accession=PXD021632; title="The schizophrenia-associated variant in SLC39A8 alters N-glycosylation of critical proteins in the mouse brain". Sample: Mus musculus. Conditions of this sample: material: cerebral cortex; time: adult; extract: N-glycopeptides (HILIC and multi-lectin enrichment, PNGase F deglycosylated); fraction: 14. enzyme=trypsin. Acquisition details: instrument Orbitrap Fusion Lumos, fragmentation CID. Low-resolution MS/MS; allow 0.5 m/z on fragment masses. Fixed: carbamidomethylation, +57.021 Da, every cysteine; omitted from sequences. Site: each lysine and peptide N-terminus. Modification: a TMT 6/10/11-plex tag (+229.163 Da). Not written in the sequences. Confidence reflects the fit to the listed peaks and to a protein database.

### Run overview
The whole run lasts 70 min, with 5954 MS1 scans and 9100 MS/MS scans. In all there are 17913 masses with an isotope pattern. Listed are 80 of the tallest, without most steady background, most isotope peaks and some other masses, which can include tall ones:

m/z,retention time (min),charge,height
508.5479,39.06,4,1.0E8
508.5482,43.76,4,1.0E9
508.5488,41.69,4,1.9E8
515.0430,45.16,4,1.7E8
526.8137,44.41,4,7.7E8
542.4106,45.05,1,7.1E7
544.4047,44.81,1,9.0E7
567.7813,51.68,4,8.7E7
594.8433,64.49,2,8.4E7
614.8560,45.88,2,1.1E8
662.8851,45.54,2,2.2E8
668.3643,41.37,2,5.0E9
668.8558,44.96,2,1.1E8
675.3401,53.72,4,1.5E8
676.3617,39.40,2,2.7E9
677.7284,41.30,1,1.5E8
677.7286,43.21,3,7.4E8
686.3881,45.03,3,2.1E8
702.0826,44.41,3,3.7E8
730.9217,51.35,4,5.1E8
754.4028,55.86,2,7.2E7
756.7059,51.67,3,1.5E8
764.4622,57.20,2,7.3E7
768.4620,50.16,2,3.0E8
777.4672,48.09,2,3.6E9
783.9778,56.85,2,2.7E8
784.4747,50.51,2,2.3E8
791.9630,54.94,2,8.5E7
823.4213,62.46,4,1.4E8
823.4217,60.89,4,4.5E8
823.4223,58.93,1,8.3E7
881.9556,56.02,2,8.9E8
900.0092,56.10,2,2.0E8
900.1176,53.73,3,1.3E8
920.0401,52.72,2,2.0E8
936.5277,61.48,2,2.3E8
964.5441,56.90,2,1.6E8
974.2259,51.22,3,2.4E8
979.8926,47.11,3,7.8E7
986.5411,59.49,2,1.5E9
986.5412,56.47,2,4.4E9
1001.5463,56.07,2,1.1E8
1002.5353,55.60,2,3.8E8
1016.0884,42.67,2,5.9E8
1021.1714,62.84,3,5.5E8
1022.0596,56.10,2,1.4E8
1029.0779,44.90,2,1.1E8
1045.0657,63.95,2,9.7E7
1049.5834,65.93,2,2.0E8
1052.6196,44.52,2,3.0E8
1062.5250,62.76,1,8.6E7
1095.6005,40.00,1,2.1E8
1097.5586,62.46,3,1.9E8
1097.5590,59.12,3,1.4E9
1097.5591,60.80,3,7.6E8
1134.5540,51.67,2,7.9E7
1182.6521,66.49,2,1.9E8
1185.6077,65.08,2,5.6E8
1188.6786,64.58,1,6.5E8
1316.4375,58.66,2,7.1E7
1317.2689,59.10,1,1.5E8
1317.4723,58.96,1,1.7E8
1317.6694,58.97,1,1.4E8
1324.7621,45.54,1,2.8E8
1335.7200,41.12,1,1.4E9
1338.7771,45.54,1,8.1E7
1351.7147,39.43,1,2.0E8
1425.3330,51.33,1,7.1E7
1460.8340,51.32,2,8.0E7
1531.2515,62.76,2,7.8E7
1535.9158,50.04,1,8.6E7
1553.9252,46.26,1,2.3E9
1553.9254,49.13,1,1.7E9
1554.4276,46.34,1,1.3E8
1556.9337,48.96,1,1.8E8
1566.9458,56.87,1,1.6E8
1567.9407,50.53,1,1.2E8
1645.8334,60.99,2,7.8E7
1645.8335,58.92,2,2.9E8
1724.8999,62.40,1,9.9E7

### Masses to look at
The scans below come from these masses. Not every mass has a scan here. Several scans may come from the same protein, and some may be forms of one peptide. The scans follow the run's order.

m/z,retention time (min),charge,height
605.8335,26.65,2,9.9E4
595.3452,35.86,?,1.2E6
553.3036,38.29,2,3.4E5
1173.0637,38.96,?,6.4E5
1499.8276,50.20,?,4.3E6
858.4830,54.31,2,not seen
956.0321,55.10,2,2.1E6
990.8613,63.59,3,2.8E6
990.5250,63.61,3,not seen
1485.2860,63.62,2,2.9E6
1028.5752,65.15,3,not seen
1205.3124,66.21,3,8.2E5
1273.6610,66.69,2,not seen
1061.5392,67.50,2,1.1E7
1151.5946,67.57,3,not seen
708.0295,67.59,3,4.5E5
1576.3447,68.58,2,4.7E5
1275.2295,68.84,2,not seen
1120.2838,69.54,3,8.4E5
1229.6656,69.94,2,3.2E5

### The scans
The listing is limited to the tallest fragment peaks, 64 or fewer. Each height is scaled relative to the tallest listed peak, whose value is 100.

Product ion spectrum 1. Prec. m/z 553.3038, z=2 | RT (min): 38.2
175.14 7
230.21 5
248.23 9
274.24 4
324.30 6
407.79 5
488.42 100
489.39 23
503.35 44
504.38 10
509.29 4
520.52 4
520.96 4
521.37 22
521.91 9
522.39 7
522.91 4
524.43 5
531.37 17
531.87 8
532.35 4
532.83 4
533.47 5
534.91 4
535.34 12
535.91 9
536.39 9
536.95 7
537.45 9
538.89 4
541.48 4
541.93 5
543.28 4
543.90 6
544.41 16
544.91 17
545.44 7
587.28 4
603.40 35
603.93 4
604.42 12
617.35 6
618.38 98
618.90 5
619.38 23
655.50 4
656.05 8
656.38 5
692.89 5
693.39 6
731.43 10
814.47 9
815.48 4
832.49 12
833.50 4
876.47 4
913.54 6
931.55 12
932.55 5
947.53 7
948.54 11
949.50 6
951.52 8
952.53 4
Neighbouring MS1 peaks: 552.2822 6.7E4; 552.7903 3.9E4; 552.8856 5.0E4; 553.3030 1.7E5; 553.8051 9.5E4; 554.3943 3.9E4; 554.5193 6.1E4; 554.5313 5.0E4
What each peak is:
175.14	y1 +R
274.24	y2 +V
488.42	y4 +IT
603.40	y5 +N(deam)
503.35	b3 +GTD
618.38	b4 +N(deam)
731.43	b5 +I
832.49	b6 +T
931.55	b7 +V
814.47	b6-H2O
913.54	b7-H2O
544.41	precursor-H2O^2+
489.39	y4 isotope
504.38	b3 isotope
833.50	b6 isotope
932.55	b7 isotope
Suggested sequence: GTDN(deam)ITVR, 98%
Source protein: Limbic system-associated membrane protein (Lsamp, A0ABA7IW12)

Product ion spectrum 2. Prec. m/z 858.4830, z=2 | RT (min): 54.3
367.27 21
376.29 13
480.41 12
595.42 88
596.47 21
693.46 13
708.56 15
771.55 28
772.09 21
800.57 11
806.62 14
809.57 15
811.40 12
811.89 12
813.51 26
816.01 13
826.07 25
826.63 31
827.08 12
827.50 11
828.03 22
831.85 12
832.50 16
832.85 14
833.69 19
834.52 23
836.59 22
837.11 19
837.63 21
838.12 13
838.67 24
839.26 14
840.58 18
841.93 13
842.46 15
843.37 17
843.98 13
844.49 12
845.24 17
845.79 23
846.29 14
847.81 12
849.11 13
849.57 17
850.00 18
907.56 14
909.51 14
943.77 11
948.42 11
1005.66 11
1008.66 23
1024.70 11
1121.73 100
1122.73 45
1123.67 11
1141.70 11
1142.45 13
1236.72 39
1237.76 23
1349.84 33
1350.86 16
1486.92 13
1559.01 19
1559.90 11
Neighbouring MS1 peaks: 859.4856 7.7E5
What each peak is:
693.46	y7
806.62	y8 +L
907.56	y9 +T
1008.66	y10 +T
1121.73	y11 +L
1236.72	y12 +N(deam)
1349.84	y13 +I
367.27	b1 +H
480.41	b2 +I
595.42	b3 +N(deam)
708.56	b4 +L
809.57	b5 +T
1005.66	b7-H2O
849.57	precursor-H2O^2+
596.47	b3 isotope
1122.73	y11 isotope
1237.76	y12 isotope
1350.86	y13 isotope
Suggested sequence: HIN(deam)LTTLSVAGGFR, 99%
Source protein: GPI inositol-deacylase (Pgap1, Q3UUQ7)

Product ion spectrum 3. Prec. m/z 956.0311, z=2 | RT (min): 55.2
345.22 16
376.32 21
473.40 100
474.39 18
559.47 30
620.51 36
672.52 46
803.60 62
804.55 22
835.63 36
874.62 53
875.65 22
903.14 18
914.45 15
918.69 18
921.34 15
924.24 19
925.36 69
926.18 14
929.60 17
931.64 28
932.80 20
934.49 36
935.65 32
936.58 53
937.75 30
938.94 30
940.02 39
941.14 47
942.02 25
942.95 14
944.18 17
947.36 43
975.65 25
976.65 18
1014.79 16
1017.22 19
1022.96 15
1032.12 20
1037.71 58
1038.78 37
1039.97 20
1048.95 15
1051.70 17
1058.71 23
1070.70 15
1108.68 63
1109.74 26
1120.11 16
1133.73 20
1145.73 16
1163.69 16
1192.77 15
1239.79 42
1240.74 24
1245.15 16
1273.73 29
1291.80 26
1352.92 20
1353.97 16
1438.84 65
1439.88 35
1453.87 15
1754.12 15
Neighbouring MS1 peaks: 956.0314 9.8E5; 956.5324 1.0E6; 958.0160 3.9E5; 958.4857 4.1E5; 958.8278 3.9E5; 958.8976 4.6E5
What each peak is:
376.32	y1 +K
473.40	y2 +P
620.51	y3 +F
835.63	y5 +SQ
936.58	y6 +T
1037.71	y7 +T
1108.68	y8 +A
1239.79	y9 +M
1352.92	y10 +L
1453.87	y11 +T
345.22	b1 +N(deam)
559.47	b3 +LT
672.52	b4 +L
803.60	b5 +M
874.62	b6 +A
975.65	b7 +T
1163.69	b9 +TS
1291.80	b10 +Q
1438.84	b11 +F
918.69	y6-H2O
1058.71	b8-H2O
1145.73	b9-H2O
1273.73	b10-H2O
947.36	precursor-H2O^2+
474.39	y2 isotope
804.55	b5 isotope
875.65	b6 isotope
937.75	y6 isotope
976.65	b7 isotope
1038.78	y7 isotope
1109.74	y8 isotope
1240.74	y9 isotope
1353.97	y10 isotope
1439.88	b11 isotope
Suggested sequence: N(deam)LTLMATTSQFPK, 99%
Source protein: Lysosomal acid phosphatase (Acp2, P24638)

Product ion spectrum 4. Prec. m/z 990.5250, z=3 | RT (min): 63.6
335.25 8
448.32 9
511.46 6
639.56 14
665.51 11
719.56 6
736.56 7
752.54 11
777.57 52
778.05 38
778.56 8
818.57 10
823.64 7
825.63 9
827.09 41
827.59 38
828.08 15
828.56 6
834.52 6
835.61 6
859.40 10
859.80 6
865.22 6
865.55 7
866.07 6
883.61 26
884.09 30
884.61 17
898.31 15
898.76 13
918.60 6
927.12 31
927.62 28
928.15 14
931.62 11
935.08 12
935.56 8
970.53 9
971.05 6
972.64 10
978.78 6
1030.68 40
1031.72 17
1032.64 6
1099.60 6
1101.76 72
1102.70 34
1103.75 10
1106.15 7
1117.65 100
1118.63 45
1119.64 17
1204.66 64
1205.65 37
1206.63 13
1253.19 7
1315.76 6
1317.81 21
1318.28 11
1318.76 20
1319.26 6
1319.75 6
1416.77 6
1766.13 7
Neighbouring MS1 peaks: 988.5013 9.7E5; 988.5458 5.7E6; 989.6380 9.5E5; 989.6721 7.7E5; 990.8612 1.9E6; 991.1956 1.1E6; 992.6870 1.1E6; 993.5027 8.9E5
What each peak is:
335.25	y2 +CR
448.32	y3 +I
719.56	y6 +GTL
834.52	y7 +N(deam)
1117.65	y10 +PGE
1204.66	y11 +S
1317.81	y12 +L
1416.77	y13 +V
935.08	y17^2+
970.53	y18^2+ +A
818.57	b5
931.62	b6 +I
1030.68	b7 +V
1101.76	b8 +A
777.57	b12^2+
827.09	b13^2+ +V
1766.13	b14 +L
883.61	b14^2+
927.12	b15^2+ +S
1318.28	b23^2+
1099.60	y10-H2O
1031.72	b7 isotope
1102.70	b8 isotope
1118.63	y10 isotope
1205.65	y11 isotope
Suggested sequence: AAPYWIVAPQNLVLSPGEN(deam)GTLICR, 95%
Source protein: Neuronal cell adhesion molecule (Nrcam, Q810U4)

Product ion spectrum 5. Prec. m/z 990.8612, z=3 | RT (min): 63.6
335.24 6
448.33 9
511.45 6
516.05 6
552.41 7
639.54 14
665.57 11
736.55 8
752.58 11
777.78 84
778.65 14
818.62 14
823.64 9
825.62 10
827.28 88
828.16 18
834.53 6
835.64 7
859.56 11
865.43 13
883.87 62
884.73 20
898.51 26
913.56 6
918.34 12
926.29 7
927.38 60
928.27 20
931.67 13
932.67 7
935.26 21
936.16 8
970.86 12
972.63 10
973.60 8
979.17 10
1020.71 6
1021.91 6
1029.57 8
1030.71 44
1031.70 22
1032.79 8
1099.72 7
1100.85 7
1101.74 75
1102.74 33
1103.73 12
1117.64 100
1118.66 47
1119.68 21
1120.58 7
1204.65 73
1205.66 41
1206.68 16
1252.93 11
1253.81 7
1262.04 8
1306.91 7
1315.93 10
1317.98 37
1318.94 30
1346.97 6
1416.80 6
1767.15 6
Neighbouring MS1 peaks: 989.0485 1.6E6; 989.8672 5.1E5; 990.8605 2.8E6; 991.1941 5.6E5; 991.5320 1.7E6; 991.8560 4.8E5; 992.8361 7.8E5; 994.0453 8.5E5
Relative to scan 4, the neutral mass is about 1.01 Da heavier. Recurring here: that scan's b15^2+, y2, y3, y7, y10, y11, y13 and y18^2+.
What each peak is:
335.24	y2 +CR
448.33	y3 +I
834.53	y7
1117.64	y10 +PGE
1204.65	y11 +S
1416.80	y13 +VL
970.86	y18^2+
931.67	b6
1030.71	b7 +V
516.05	b7^2+
1101.74	b8 +A
777.78	b12^2+
827.28	b13^2+ +V
1767.15	b14 +L
883.87	b14^2+
927.38	b15^2+ +S
1099.72	y10-H2O
913.56	b6-H2O
818.62	b5 or b13-H2O^2+
932.67	b6 isotope
1031.70	b7 isotope
1102.74	b8 isotope
1118.66	y10 isotope
1205.66	y11 isotope
Suggested sequence: AAPYWIVAPQN(deam)LVLSPGEN(deam)GTLICR, 65%; or AAPYWIVAPQ(deam)NLVLSPGEN(deam)GTLICR, 30%
The doubt is over which residue is modified.
Source protein: Neuronal cell adhesion molecule (Nrcam, Q810U4)

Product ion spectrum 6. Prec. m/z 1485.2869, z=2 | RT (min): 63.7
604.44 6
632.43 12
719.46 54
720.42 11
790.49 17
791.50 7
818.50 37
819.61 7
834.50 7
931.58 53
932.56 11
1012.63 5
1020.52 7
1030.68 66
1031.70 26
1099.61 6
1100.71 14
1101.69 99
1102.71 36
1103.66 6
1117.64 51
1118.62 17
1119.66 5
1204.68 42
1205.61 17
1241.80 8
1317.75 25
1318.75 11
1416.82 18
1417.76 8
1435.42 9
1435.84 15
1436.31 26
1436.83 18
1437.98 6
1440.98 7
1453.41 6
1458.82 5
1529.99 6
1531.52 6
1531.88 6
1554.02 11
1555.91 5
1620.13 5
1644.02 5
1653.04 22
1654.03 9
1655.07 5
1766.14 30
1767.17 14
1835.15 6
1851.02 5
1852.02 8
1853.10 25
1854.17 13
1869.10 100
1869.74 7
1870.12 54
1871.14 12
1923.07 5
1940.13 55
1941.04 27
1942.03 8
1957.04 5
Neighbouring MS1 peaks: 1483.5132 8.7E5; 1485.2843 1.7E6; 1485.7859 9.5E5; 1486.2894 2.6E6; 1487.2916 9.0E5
Same neutral mass as scan 4, at another charge and at about the same time. The peaks in common include that scan's b8, b14, y6, y7, y10, y11, y12 and y13.
What each peak is:
719.46	y6
834.50	y7 +N(deam)
1020.52	y9 +GE
1117.64	y10 +P
1204.68	y11 +S
1317.75	y12 +L
1416.82	y13 +V
1529.99	y14 +L
1644.02	y15 +N
1869.10	y17 +PQ
1940.13	y18 +A
632.43	b4
818.50	b5 +W
931.58	b6 +I
1030.68	b7 +V
1101.69	b8 +A
1440.98	b11 +PQN
1554.02	b12 +L
1653.04	b13 +V
1766.14	b14 +L
1853.10	b15 +S
1099.61	y10-H2O
1851.02	y17-H2O
1852.02	y17-NH3
1923.07	y18-NH3
1012.63	b7-H2O
1835.15	b15-H2O
604.44	a4
790.49	a5
720.42	y6 isotope
819.61	b5 isotope
932.56	b6 isotope
1031.70	b7 isotope
1102.71	b8 isotope
1118.62	y10 isotope
1205.61	y11 isotope
1318.75	y12 isotope
1417.76	y13 isotope
1654.03	b13 isotope
1767.17	b14 isotope
1854.17	b15 isotope
1941.04	y18 isotope
Suggested sequence: AAPYWIVAPQNLVLSPGEN(deam)GTLICR, 90%
Source protein: Neuronal cell adhesion molecule (Nrcam, Q810U4)

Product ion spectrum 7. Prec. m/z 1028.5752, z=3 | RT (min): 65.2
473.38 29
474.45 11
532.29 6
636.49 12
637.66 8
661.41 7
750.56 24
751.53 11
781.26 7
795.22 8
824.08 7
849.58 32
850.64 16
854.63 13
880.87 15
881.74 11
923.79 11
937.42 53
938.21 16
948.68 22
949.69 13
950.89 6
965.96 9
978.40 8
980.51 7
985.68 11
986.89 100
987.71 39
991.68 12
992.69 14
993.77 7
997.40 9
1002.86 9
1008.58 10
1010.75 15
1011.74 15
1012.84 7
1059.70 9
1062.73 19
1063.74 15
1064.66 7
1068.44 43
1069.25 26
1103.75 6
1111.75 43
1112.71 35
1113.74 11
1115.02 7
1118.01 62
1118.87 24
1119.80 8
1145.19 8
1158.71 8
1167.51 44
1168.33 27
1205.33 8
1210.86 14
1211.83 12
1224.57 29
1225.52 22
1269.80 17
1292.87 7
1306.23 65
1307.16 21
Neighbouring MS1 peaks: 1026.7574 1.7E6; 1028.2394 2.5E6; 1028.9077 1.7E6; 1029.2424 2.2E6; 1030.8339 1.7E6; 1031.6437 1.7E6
What each peak is:
473.38	y2 +PK
636.49	y3 +Y
750.56	y4 +N
849.58	y5 +V
948.68	y6 +V
1111.75	y7 +Y
1210.86	y8 +V
854.63	b6
991.68	b7 +H
1062.73	b8 +A
795.22	b13^2+
937.42	b16^2+ +GN(deam)L
986.89	b17^2+ +V
1068.44	b18^2+ +Y
1118.01	b19^2+ +V
1167.51	b20^2+ +V
1306.23	b22^2+ +NY
1059.70	b18-H2O^2+
1158.71	b20-H2O^2+
474.45	y2 isotope
751.53	y4 isotope
850.64	y5 isotope
949.69	y6 isotope
1063.74	b8 isotope
1112.71	y7 isotope
1211.83	y8 isotope
Suggested sequence: LVEGILHAPDAGWGN(deam)LVYVVNYPK, 55%
Source protein: TAR DNA-binding protein 43 (Tardbp, Q921F2), if the peptide is right

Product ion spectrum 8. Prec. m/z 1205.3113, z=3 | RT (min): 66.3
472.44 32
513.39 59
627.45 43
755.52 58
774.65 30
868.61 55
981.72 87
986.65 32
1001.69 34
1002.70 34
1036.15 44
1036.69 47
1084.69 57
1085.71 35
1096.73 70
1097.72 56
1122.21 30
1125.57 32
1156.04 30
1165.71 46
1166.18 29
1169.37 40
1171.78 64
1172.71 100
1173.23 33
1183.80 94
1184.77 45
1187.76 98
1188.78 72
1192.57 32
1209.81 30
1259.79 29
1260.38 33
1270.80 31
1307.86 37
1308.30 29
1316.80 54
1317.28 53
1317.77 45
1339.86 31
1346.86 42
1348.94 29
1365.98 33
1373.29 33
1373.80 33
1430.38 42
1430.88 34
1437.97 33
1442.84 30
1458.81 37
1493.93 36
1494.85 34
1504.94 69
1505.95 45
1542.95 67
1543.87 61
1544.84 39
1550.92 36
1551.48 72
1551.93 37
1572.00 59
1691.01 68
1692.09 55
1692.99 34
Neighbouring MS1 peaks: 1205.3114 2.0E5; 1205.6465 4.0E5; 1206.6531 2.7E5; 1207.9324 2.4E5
What each peak is:
513.39	y4
627.45	y5 +N
755.52	y6 +Q
868.61	y7 +I
981.72	y8 +L
1096.73	y9 +D
1209.81	y10 +L
1346.86	y11 +H
1504.94	y13 +GT
1691.01	y14 +W
1036.15	y18^2+
1172.71	y21^2+ +GN(deam)T
1365.98	y25^2+
1458.81	y26^2+ +W
1572.00	y28^2+ +PE
472.44	b2 +IE
1084.69	b7
1183.80	b8 +V
1270.80	b9 +S
1442.84	b11 +GN(deam)
1259.79	b21^2+
1317.28	b22^2+ +D
1373.80	b23^2+ +L
1430.38	b24^2+ +I
1551.48	b26^2+ +QN
1165.71	b8-H2O
1308.30	b22-H2O^2+
1085.71	b7 isotope
1097.72	y9 isotope
1184.77	b8 isotope
1505.95	y13 isotope
1692.09	y14 isotope
Suggested sequence: IEPEWSIVSGN(deam)TPIAVWGTHLDLIQNPQIR, 90%
Source protein: Plexin-A4 (Plxna4, Q80UG2)

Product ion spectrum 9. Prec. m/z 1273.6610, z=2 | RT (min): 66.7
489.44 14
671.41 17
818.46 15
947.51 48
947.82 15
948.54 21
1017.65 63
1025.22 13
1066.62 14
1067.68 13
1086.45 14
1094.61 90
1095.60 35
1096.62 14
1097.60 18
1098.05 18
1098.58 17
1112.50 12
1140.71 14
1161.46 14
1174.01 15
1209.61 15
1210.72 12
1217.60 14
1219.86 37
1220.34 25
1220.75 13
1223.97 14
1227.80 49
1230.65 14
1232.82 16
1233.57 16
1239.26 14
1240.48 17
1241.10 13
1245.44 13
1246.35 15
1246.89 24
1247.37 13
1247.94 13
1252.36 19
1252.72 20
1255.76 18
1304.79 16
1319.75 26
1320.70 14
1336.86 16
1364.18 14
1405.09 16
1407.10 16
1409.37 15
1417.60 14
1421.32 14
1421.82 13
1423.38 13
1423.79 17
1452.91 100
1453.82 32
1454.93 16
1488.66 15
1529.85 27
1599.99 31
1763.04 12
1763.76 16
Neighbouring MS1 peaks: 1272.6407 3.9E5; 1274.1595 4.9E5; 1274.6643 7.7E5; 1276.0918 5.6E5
What each peak is:
489.44	y2 +IK
1017.65	y7
1227.80	y9 +PL
1452.91	y11 +PQ
1599.99	y12 +F
671.41	b3 +FMY
818.46	b4 +F
947.51	b5 +E
1094.61	b6 +F
1319.75	b8 +PQ
1529.85	b10 +PL
1066.62	a6
1095.60	b6 isotope
1320.70	b8 isotope
1453.82	y11 isotope
Suggested sequence: FMYFEFPQPLPVCGDIK, 90%
Source protein: Phosphatidylinositol 3,4,5-trisphosphate 3-phosphatase and dual-specificity protein phosphatase PTEN (Pten, O08586)

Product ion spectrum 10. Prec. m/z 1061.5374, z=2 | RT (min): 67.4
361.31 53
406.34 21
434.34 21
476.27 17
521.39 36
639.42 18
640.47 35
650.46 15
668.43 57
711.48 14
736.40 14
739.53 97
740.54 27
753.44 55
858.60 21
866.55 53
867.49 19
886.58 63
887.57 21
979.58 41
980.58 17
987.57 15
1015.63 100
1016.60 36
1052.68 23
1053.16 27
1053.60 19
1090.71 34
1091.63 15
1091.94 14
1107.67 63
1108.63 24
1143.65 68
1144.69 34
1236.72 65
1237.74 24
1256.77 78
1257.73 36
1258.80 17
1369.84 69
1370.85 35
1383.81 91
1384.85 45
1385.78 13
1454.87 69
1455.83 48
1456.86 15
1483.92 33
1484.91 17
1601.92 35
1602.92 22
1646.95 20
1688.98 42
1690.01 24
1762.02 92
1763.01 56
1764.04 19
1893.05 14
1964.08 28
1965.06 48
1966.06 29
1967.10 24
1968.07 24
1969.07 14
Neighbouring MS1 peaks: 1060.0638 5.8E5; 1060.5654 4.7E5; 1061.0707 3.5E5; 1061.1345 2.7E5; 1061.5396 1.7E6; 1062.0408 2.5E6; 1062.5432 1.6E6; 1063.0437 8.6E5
What each peak is:
361.31	y3 +VSR
476.27	y4 +N(deam)
639.42	y5 +Y
753.44	y6 +N
866.55	y7 +L
979.58	y8 +L
1107.67	y9 +Q
1236.72	y10 +E
1383.81	y11 +F
1454.87	y12 +A
1601.92	y13 +F
1688.98	y14 +S
434.34	b2 +GF
521.39	b3 +S
668.43	b4 +F
739.53	b5 +A
886.58	b6 +F
1015.63	b7 +E
1143.65	b8 +Q
1256.77	b9 +L
1369.84	b10 +L
1483.92	b11 +N
1646.95	b12 +Y
1762.02	b13 +N(deam)
736.40	y6-NH3
650.46	b4-H2O
406.34	a2
640.47	a4
711.48	a5
858.60	a6
987.57	a7
1052.68	precursor-H2O^2+
740.54	b5 isotope
867.49	y7 isotope
887.57	b6 isotope
980.58	y8 isotope
1016.60	b7 isotope
1108.63	y9 isotope
1144.69	b8 isotope
1237.74	y10 isotope
1257.73	b9 isotope
1370.85	b10 isotope
1384.85	y11 isotope
1455.83	y12 isotope
1484.91	b11 isotope
1602.92	y13 isotope
1690.01	y14 isotope
1763.01	b13 isotope
Suggested sequence: GFSFAFEQLLNYN(deam)VSR, 99%
Source protein: Voltage-dependent calcium channel subunit alpha-2/delta-1 (Cacna2d1, O08532)

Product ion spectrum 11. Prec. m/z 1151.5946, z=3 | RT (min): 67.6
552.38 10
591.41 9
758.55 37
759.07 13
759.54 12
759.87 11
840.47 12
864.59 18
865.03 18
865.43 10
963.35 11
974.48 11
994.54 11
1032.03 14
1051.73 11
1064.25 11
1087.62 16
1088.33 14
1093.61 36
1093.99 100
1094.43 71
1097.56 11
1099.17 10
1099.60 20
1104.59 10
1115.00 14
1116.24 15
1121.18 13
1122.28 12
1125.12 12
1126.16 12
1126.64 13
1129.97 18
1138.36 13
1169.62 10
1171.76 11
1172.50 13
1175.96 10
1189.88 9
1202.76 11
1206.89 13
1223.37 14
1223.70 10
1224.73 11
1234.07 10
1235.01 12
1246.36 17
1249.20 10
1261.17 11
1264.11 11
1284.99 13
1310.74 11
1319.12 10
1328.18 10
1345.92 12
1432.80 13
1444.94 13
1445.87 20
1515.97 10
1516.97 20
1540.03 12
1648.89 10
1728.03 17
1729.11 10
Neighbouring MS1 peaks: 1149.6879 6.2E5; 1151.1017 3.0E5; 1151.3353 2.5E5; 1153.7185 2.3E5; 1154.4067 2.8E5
What each peak is:
552.38	y6^2+
1444.94	y9 +PED
1515.97	y10 +A
758.55	y10^2+
1728.03	y12 +PD
864.59	y12^2+
1246.36	y19^2+
591.41	b3 +MVM
1223.70	b8
1729.11	y12 isotope
Suggested sequence: MVMPSWFDLMGLSPDAPEDEAGIKK picked at isotope +1, 90%
Source protein: Acyl-protein thioesterase 2 (Lypla2, Q9WTL7)

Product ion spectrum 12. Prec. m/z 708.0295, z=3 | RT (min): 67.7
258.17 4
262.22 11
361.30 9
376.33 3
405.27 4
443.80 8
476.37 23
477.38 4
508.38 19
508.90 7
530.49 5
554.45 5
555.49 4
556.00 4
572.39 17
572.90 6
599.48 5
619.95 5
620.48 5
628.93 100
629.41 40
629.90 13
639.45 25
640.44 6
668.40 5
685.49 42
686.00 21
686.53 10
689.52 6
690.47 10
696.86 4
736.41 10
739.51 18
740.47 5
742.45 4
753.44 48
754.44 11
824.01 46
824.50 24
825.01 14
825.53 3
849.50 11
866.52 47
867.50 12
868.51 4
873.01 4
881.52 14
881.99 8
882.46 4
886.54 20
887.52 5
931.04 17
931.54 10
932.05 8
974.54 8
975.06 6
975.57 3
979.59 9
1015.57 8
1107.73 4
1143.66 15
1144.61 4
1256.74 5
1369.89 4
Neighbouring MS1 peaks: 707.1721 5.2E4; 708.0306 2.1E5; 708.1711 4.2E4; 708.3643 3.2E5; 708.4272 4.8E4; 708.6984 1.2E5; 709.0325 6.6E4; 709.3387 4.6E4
Same neutral mass as scan 10, at another charge and at about the same time. The peaks in common include that scan's b10, y3, y4, y5, y6, y7, y8 and y9.
What each peak is:
262.22	y2 +SR
361.30	y3 +V
476.37	y4 +N(deam)
639.45	y5 +Y
753.44	y6 +N
866.52	y7 +L
979.59	y8 +L
1107.73	y9 +Q
554.45	y9^2+
668.40	b4
739.51	b5 +A
886.54	b6 +F
1015.57	b7 +E
508.38	b7^2+
1143.66	b8 +Q
572.39	b8^2+
1256.74	b9 +L
628.93	b9^2+
1369.89	b10 +L
685.49	b10^2+
742.45	b11^2+ +N
824.01	b12^2+ +Y
881.52	b13^2+ +N(deam)
931.04	b14^2+ +V
974.54	b15^2+ +S
736.41	y6-NH3
849.50	y7-NH3
619.95	b9-H2O^2+
477.38	y4 isotope
740.47	b5 isotope
754.44	y6 isotope
867.50	y7 isotope
887.52	b6 isotope
1144.61	b8 isotope
Suggested sequence: GFSFAFEQLLNYN(deam)VSR, 99%
Source protein: Voltage-dependent calcium channel subunit alpha-2/delta-1 (Cacna2d1, O08532)

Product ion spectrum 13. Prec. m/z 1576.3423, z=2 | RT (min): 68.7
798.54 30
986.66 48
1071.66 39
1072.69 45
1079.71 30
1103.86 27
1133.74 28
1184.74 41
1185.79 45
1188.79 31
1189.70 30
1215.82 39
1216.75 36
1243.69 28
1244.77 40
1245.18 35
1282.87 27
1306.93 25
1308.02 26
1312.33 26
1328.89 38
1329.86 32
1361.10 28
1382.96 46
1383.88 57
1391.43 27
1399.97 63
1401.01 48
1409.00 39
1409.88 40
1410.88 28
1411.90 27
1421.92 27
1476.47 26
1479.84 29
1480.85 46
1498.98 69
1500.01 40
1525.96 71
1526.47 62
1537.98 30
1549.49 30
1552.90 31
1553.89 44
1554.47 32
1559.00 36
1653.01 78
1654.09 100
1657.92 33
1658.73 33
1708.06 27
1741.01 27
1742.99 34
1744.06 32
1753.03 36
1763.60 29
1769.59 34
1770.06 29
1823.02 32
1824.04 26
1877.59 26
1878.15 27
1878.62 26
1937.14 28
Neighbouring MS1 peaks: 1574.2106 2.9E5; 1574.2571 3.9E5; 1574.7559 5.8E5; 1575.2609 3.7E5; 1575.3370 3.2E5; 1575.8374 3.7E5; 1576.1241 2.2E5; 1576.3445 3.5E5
What each peak is:
1079.71	y8
1409.88	y11 +NTD
1480.85	y12 +A
1653.01	y14 +TA
1823.02	y16 +AV
1103.86	b8
1742.99	b15
1382.96	b11-H2O
1383.88	b11-NH3
1654.09	b14-H2O
1188.79	a9
1410.88	y11 isotope
1744.06	b15 isotope
1824.04	y16 isotope
Suggested sequence: FISN(deam)PNSIILAVTAANTDMATSEALK, 30%; or FISNPN(deam)SIILAVTAANTDMATSEALK, 30%; or FISNPNSIILAVTAAN(deam)TDMATSEALK, 5%
The doubt is over which residue is modified.
Source protein: Dynamin-1-like protein (Dnm1l, Q8K1M6), if the peptide is right

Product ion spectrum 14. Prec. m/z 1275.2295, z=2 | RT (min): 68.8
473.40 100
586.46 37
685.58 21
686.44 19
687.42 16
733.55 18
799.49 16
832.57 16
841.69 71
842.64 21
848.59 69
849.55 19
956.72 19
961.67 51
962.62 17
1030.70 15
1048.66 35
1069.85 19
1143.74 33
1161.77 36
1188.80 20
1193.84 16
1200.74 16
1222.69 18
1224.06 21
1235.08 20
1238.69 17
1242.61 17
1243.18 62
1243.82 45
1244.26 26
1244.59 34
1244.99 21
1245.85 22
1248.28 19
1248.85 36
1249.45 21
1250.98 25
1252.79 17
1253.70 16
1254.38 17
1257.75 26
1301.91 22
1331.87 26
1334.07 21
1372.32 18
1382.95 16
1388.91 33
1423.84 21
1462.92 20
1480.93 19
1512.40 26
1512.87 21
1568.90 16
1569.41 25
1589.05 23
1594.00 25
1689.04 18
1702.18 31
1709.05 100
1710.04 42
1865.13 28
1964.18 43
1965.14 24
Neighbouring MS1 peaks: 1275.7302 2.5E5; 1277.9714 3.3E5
What each peak is:
473.40	y2 +PK
586.46	y3 +L
685.58	y4 +V
841.69	y6 +GV
956.72	y7 +D
1069.85	y8 +I
1200.74	y9 +M
1301.91	y10 +T
1388.91	y11 +S
1589.05	y13 +SL
1702.18	y14 +I
733.55	b4
848.59	b5 +N(deam)
961.67	b6 +I
1048.66	b7 +S
1161.77	b8 +L
1248.85	b9 +S
1480.93	b11 +TM
1594.00	b12 +I
1709.05	b13 +D
1865.13	b15 +GV
1964.18	b16 +V
1030.70	b7-H2O
1143.74	b8-H2O
1331.87	b10-H2O
1462.92	b11-H2O
842.64	y6 isotope
849.55	b5 isotope
962.62	b6 isotope
1710.04	b13 isotope
1965.14	b16 isotope
Suggested sequence: LVQYN(deam)ISLSTMIDGVVLPK, 95%
Source protein: Carboxylesterase 1C (Ces1c, P23953)

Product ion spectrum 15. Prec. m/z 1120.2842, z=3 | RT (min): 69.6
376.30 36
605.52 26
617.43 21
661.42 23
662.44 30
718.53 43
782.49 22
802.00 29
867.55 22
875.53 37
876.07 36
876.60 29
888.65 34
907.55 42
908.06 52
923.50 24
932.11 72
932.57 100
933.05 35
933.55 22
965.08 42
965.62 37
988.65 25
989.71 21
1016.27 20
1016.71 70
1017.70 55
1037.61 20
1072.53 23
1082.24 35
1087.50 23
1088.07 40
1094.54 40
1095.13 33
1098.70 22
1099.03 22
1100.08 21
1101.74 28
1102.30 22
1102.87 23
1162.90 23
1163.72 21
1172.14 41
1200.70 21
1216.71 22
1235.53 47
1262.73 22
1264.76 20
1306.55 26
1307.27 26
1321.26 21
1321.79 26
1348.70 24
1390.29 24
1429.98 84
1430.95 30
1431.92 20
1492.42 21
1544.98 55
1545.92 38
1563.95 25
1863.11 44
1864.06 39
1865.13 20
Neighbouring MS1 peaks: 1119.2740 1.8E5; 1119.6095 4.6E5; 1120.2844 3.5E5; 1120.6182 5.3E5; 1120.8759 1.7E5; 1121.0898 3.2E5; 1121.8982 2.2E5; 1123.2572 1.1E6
What each peak is:
376.30	y1 +K
605.52	y3 +QT
718.53	y4 +I
888.65	y6 +GI
1016.71	y8 +GA
1262.73	y10 +FV
802.00	y13^2+ +PEN
907.55	y15^2+ +PN
965.08	y16^2+ +D
1072.53	y18^2+ +N(deam)V
875.53	b7
988.65	b8 +L
1101.74	b9 +L
1216.71	b10 +D
1172.14	b20^2+
1200.70	b21^2+ +G
1264.76	b23^2+ +AG
1321.26	b24^2+ +I
1492.42	b27^2+ +IQT
1098.70	y9-NH3
1017.70	y8 isotope
Suggested sequence: LLGFGSALLDN(deam)VDPNPENFVGAGIIQTK, 55%; or LLGFGSALLDNVDPN(deam)PENFVGAGIIQTK, 25%; or LLGFGSALLDNVDPNPEN(deam)FVGAGIIQTK, 10%
The doubt is over which residue is modified.
Source protein: AP-2 complex subunit alpha-1 (Ap2a1, P17426)

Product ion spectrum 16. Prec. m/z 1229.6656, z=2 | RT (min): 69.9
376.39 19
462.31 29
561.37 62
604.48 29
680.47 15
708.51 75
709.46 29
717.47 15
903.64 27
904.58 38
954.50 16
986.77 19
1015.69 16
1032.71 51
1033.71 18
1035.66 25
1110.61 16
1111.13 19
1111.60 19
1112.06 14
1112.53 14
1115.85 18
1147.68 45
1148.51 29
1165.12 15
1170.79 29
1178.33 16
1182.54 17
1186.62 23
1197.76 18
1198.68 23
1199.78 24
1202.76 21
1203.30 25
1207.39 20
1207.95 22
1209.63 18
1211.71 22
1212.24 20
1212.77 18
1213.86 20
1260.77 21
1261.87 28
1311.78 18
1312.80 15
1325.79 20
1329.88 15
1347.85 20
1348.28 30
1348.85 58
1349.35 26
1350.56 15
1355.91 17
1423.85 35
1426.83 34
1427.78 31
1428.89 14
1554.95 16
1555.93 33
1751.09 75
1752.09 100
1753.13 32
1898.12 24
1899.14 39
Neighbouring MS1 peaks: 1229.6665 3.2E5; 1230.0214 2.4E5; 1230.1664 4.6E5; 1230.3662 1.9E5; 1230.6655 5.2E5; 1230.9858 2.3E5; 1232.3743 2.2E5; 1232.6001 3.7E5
What each peak is:
376.39	y1 +K
604.48	y3 +ID
717.47	y4 +L
903.64	y6 +SV
1032.71	y7 +E
1147.68	y8 +N(deam)
1260.77	y9 +L
1423.85	y10 +Y
1554.95	y11 +M
1751.09	y13 +PV
1898.12	y14 +F
462.31	b2 +TM
561.37	b3 +V
708.51	b4 +F
904.58	b6 +PV
1035.66	b7 +M
1198.68	b8 +Y
1311.78	b9 +L
1426.83	b10 +N(deam)
1555.93	b11 +E
1015.69	y7-NH3
680.47	a4
709.46	b4 isotope
1033.71	y7 isotope
1148.51	y8 isotope
1312.80	b9 isotope
1427.78	b10 isotope
1752.09	y13 isotope
Suggested sequence: TMVFPVMYLN(deam)ESVLIDK, 99%
Source protein: Lysosome membrane protein 2 (Scarb2, O35114)

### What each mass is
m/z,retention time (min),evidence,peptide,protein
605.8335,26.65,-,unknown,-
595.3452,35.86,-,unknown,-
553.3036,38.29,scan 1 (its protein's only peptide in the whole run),GTDN(deam)ITVR,Lsamp (rests on one peptide)
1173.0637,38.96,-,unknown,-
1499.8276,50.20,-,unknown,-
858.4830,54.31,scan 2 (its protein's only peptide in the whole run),HIN(deam)LTTLSVAGGFR,Pgap1 (rests on one peptide)
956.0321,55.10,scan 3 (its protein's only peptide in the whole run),N(deam)LTLMATTSQFPK,Acp2 (rests on one peptide)
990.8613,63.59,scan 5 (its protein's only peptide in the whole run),AAPYWIVAPQN(deam)LVLSPGEN(deam)GTLICR (site uncertain),Nrcam (rests on one peptide)
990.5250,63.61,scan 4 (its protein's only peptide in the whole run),AAPYWIVAPQNLVLSPGEN(deam)GTLICR,Nrcam (rests on one peptide)
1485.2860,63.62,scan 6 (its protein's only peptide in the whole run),AAPYWIVAPQNLVLSPGEN(deam)GTLICR,Nrcam (rests on one peptide)
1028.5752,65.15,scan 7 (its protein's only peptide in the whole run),LVEGILHAPDAGWGN(deam)LVYVVNYPK (uncertain),"Tardbp, if the peptide is right (rests on one peptide)"
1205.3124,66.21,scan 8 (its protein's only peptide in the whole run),IEPEWSIVSGN(deam)TPIAVWGTHLDLIQNPQIR,Plxna4 (rests on one peptide)
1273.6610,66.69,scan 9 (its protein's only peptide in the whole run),FMYFEFPQPLPVCGDIK,Pten (rests on one peptide)
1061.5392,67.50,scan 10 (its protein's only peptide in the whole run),GFSFAFEQLLNYN(deam)VSR,Cacna2d1 (rests on one peptide)
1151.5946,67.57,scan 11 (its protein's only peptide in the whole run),MVMPSWFDLMGLSPDAPEDEAGIKK picked at isotope +1,Lypla2 (rests on one peptide)
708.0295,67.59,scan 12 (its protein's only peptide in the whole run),GFSFAFEQLLNYN(deam)VSR,Cacna2d1 (rests on one peptide)
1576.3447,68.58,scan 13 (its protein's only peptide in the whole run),FISN(deam)PNSIILAVTAANTDMATSEALK (only a guess),"Dnm1l, if the peptide is right (rests on one peptide)"
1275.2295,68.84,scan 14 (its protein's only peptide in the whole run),LVQYN(deam)ISLSTMIDGVVLPK,Ces1c (rests on one peptide)
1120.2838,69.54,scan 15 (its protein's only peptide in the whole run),LLGFGSALLDN(deam)VDPNPENFVGAGIIQTK (site uncertain),Ap2a1 (rests on one peptide)
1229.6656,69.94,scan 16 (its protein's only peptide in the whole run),TMVFPVMYLN(deam)ESVLIDK,Scarb2 (rests on one peptide)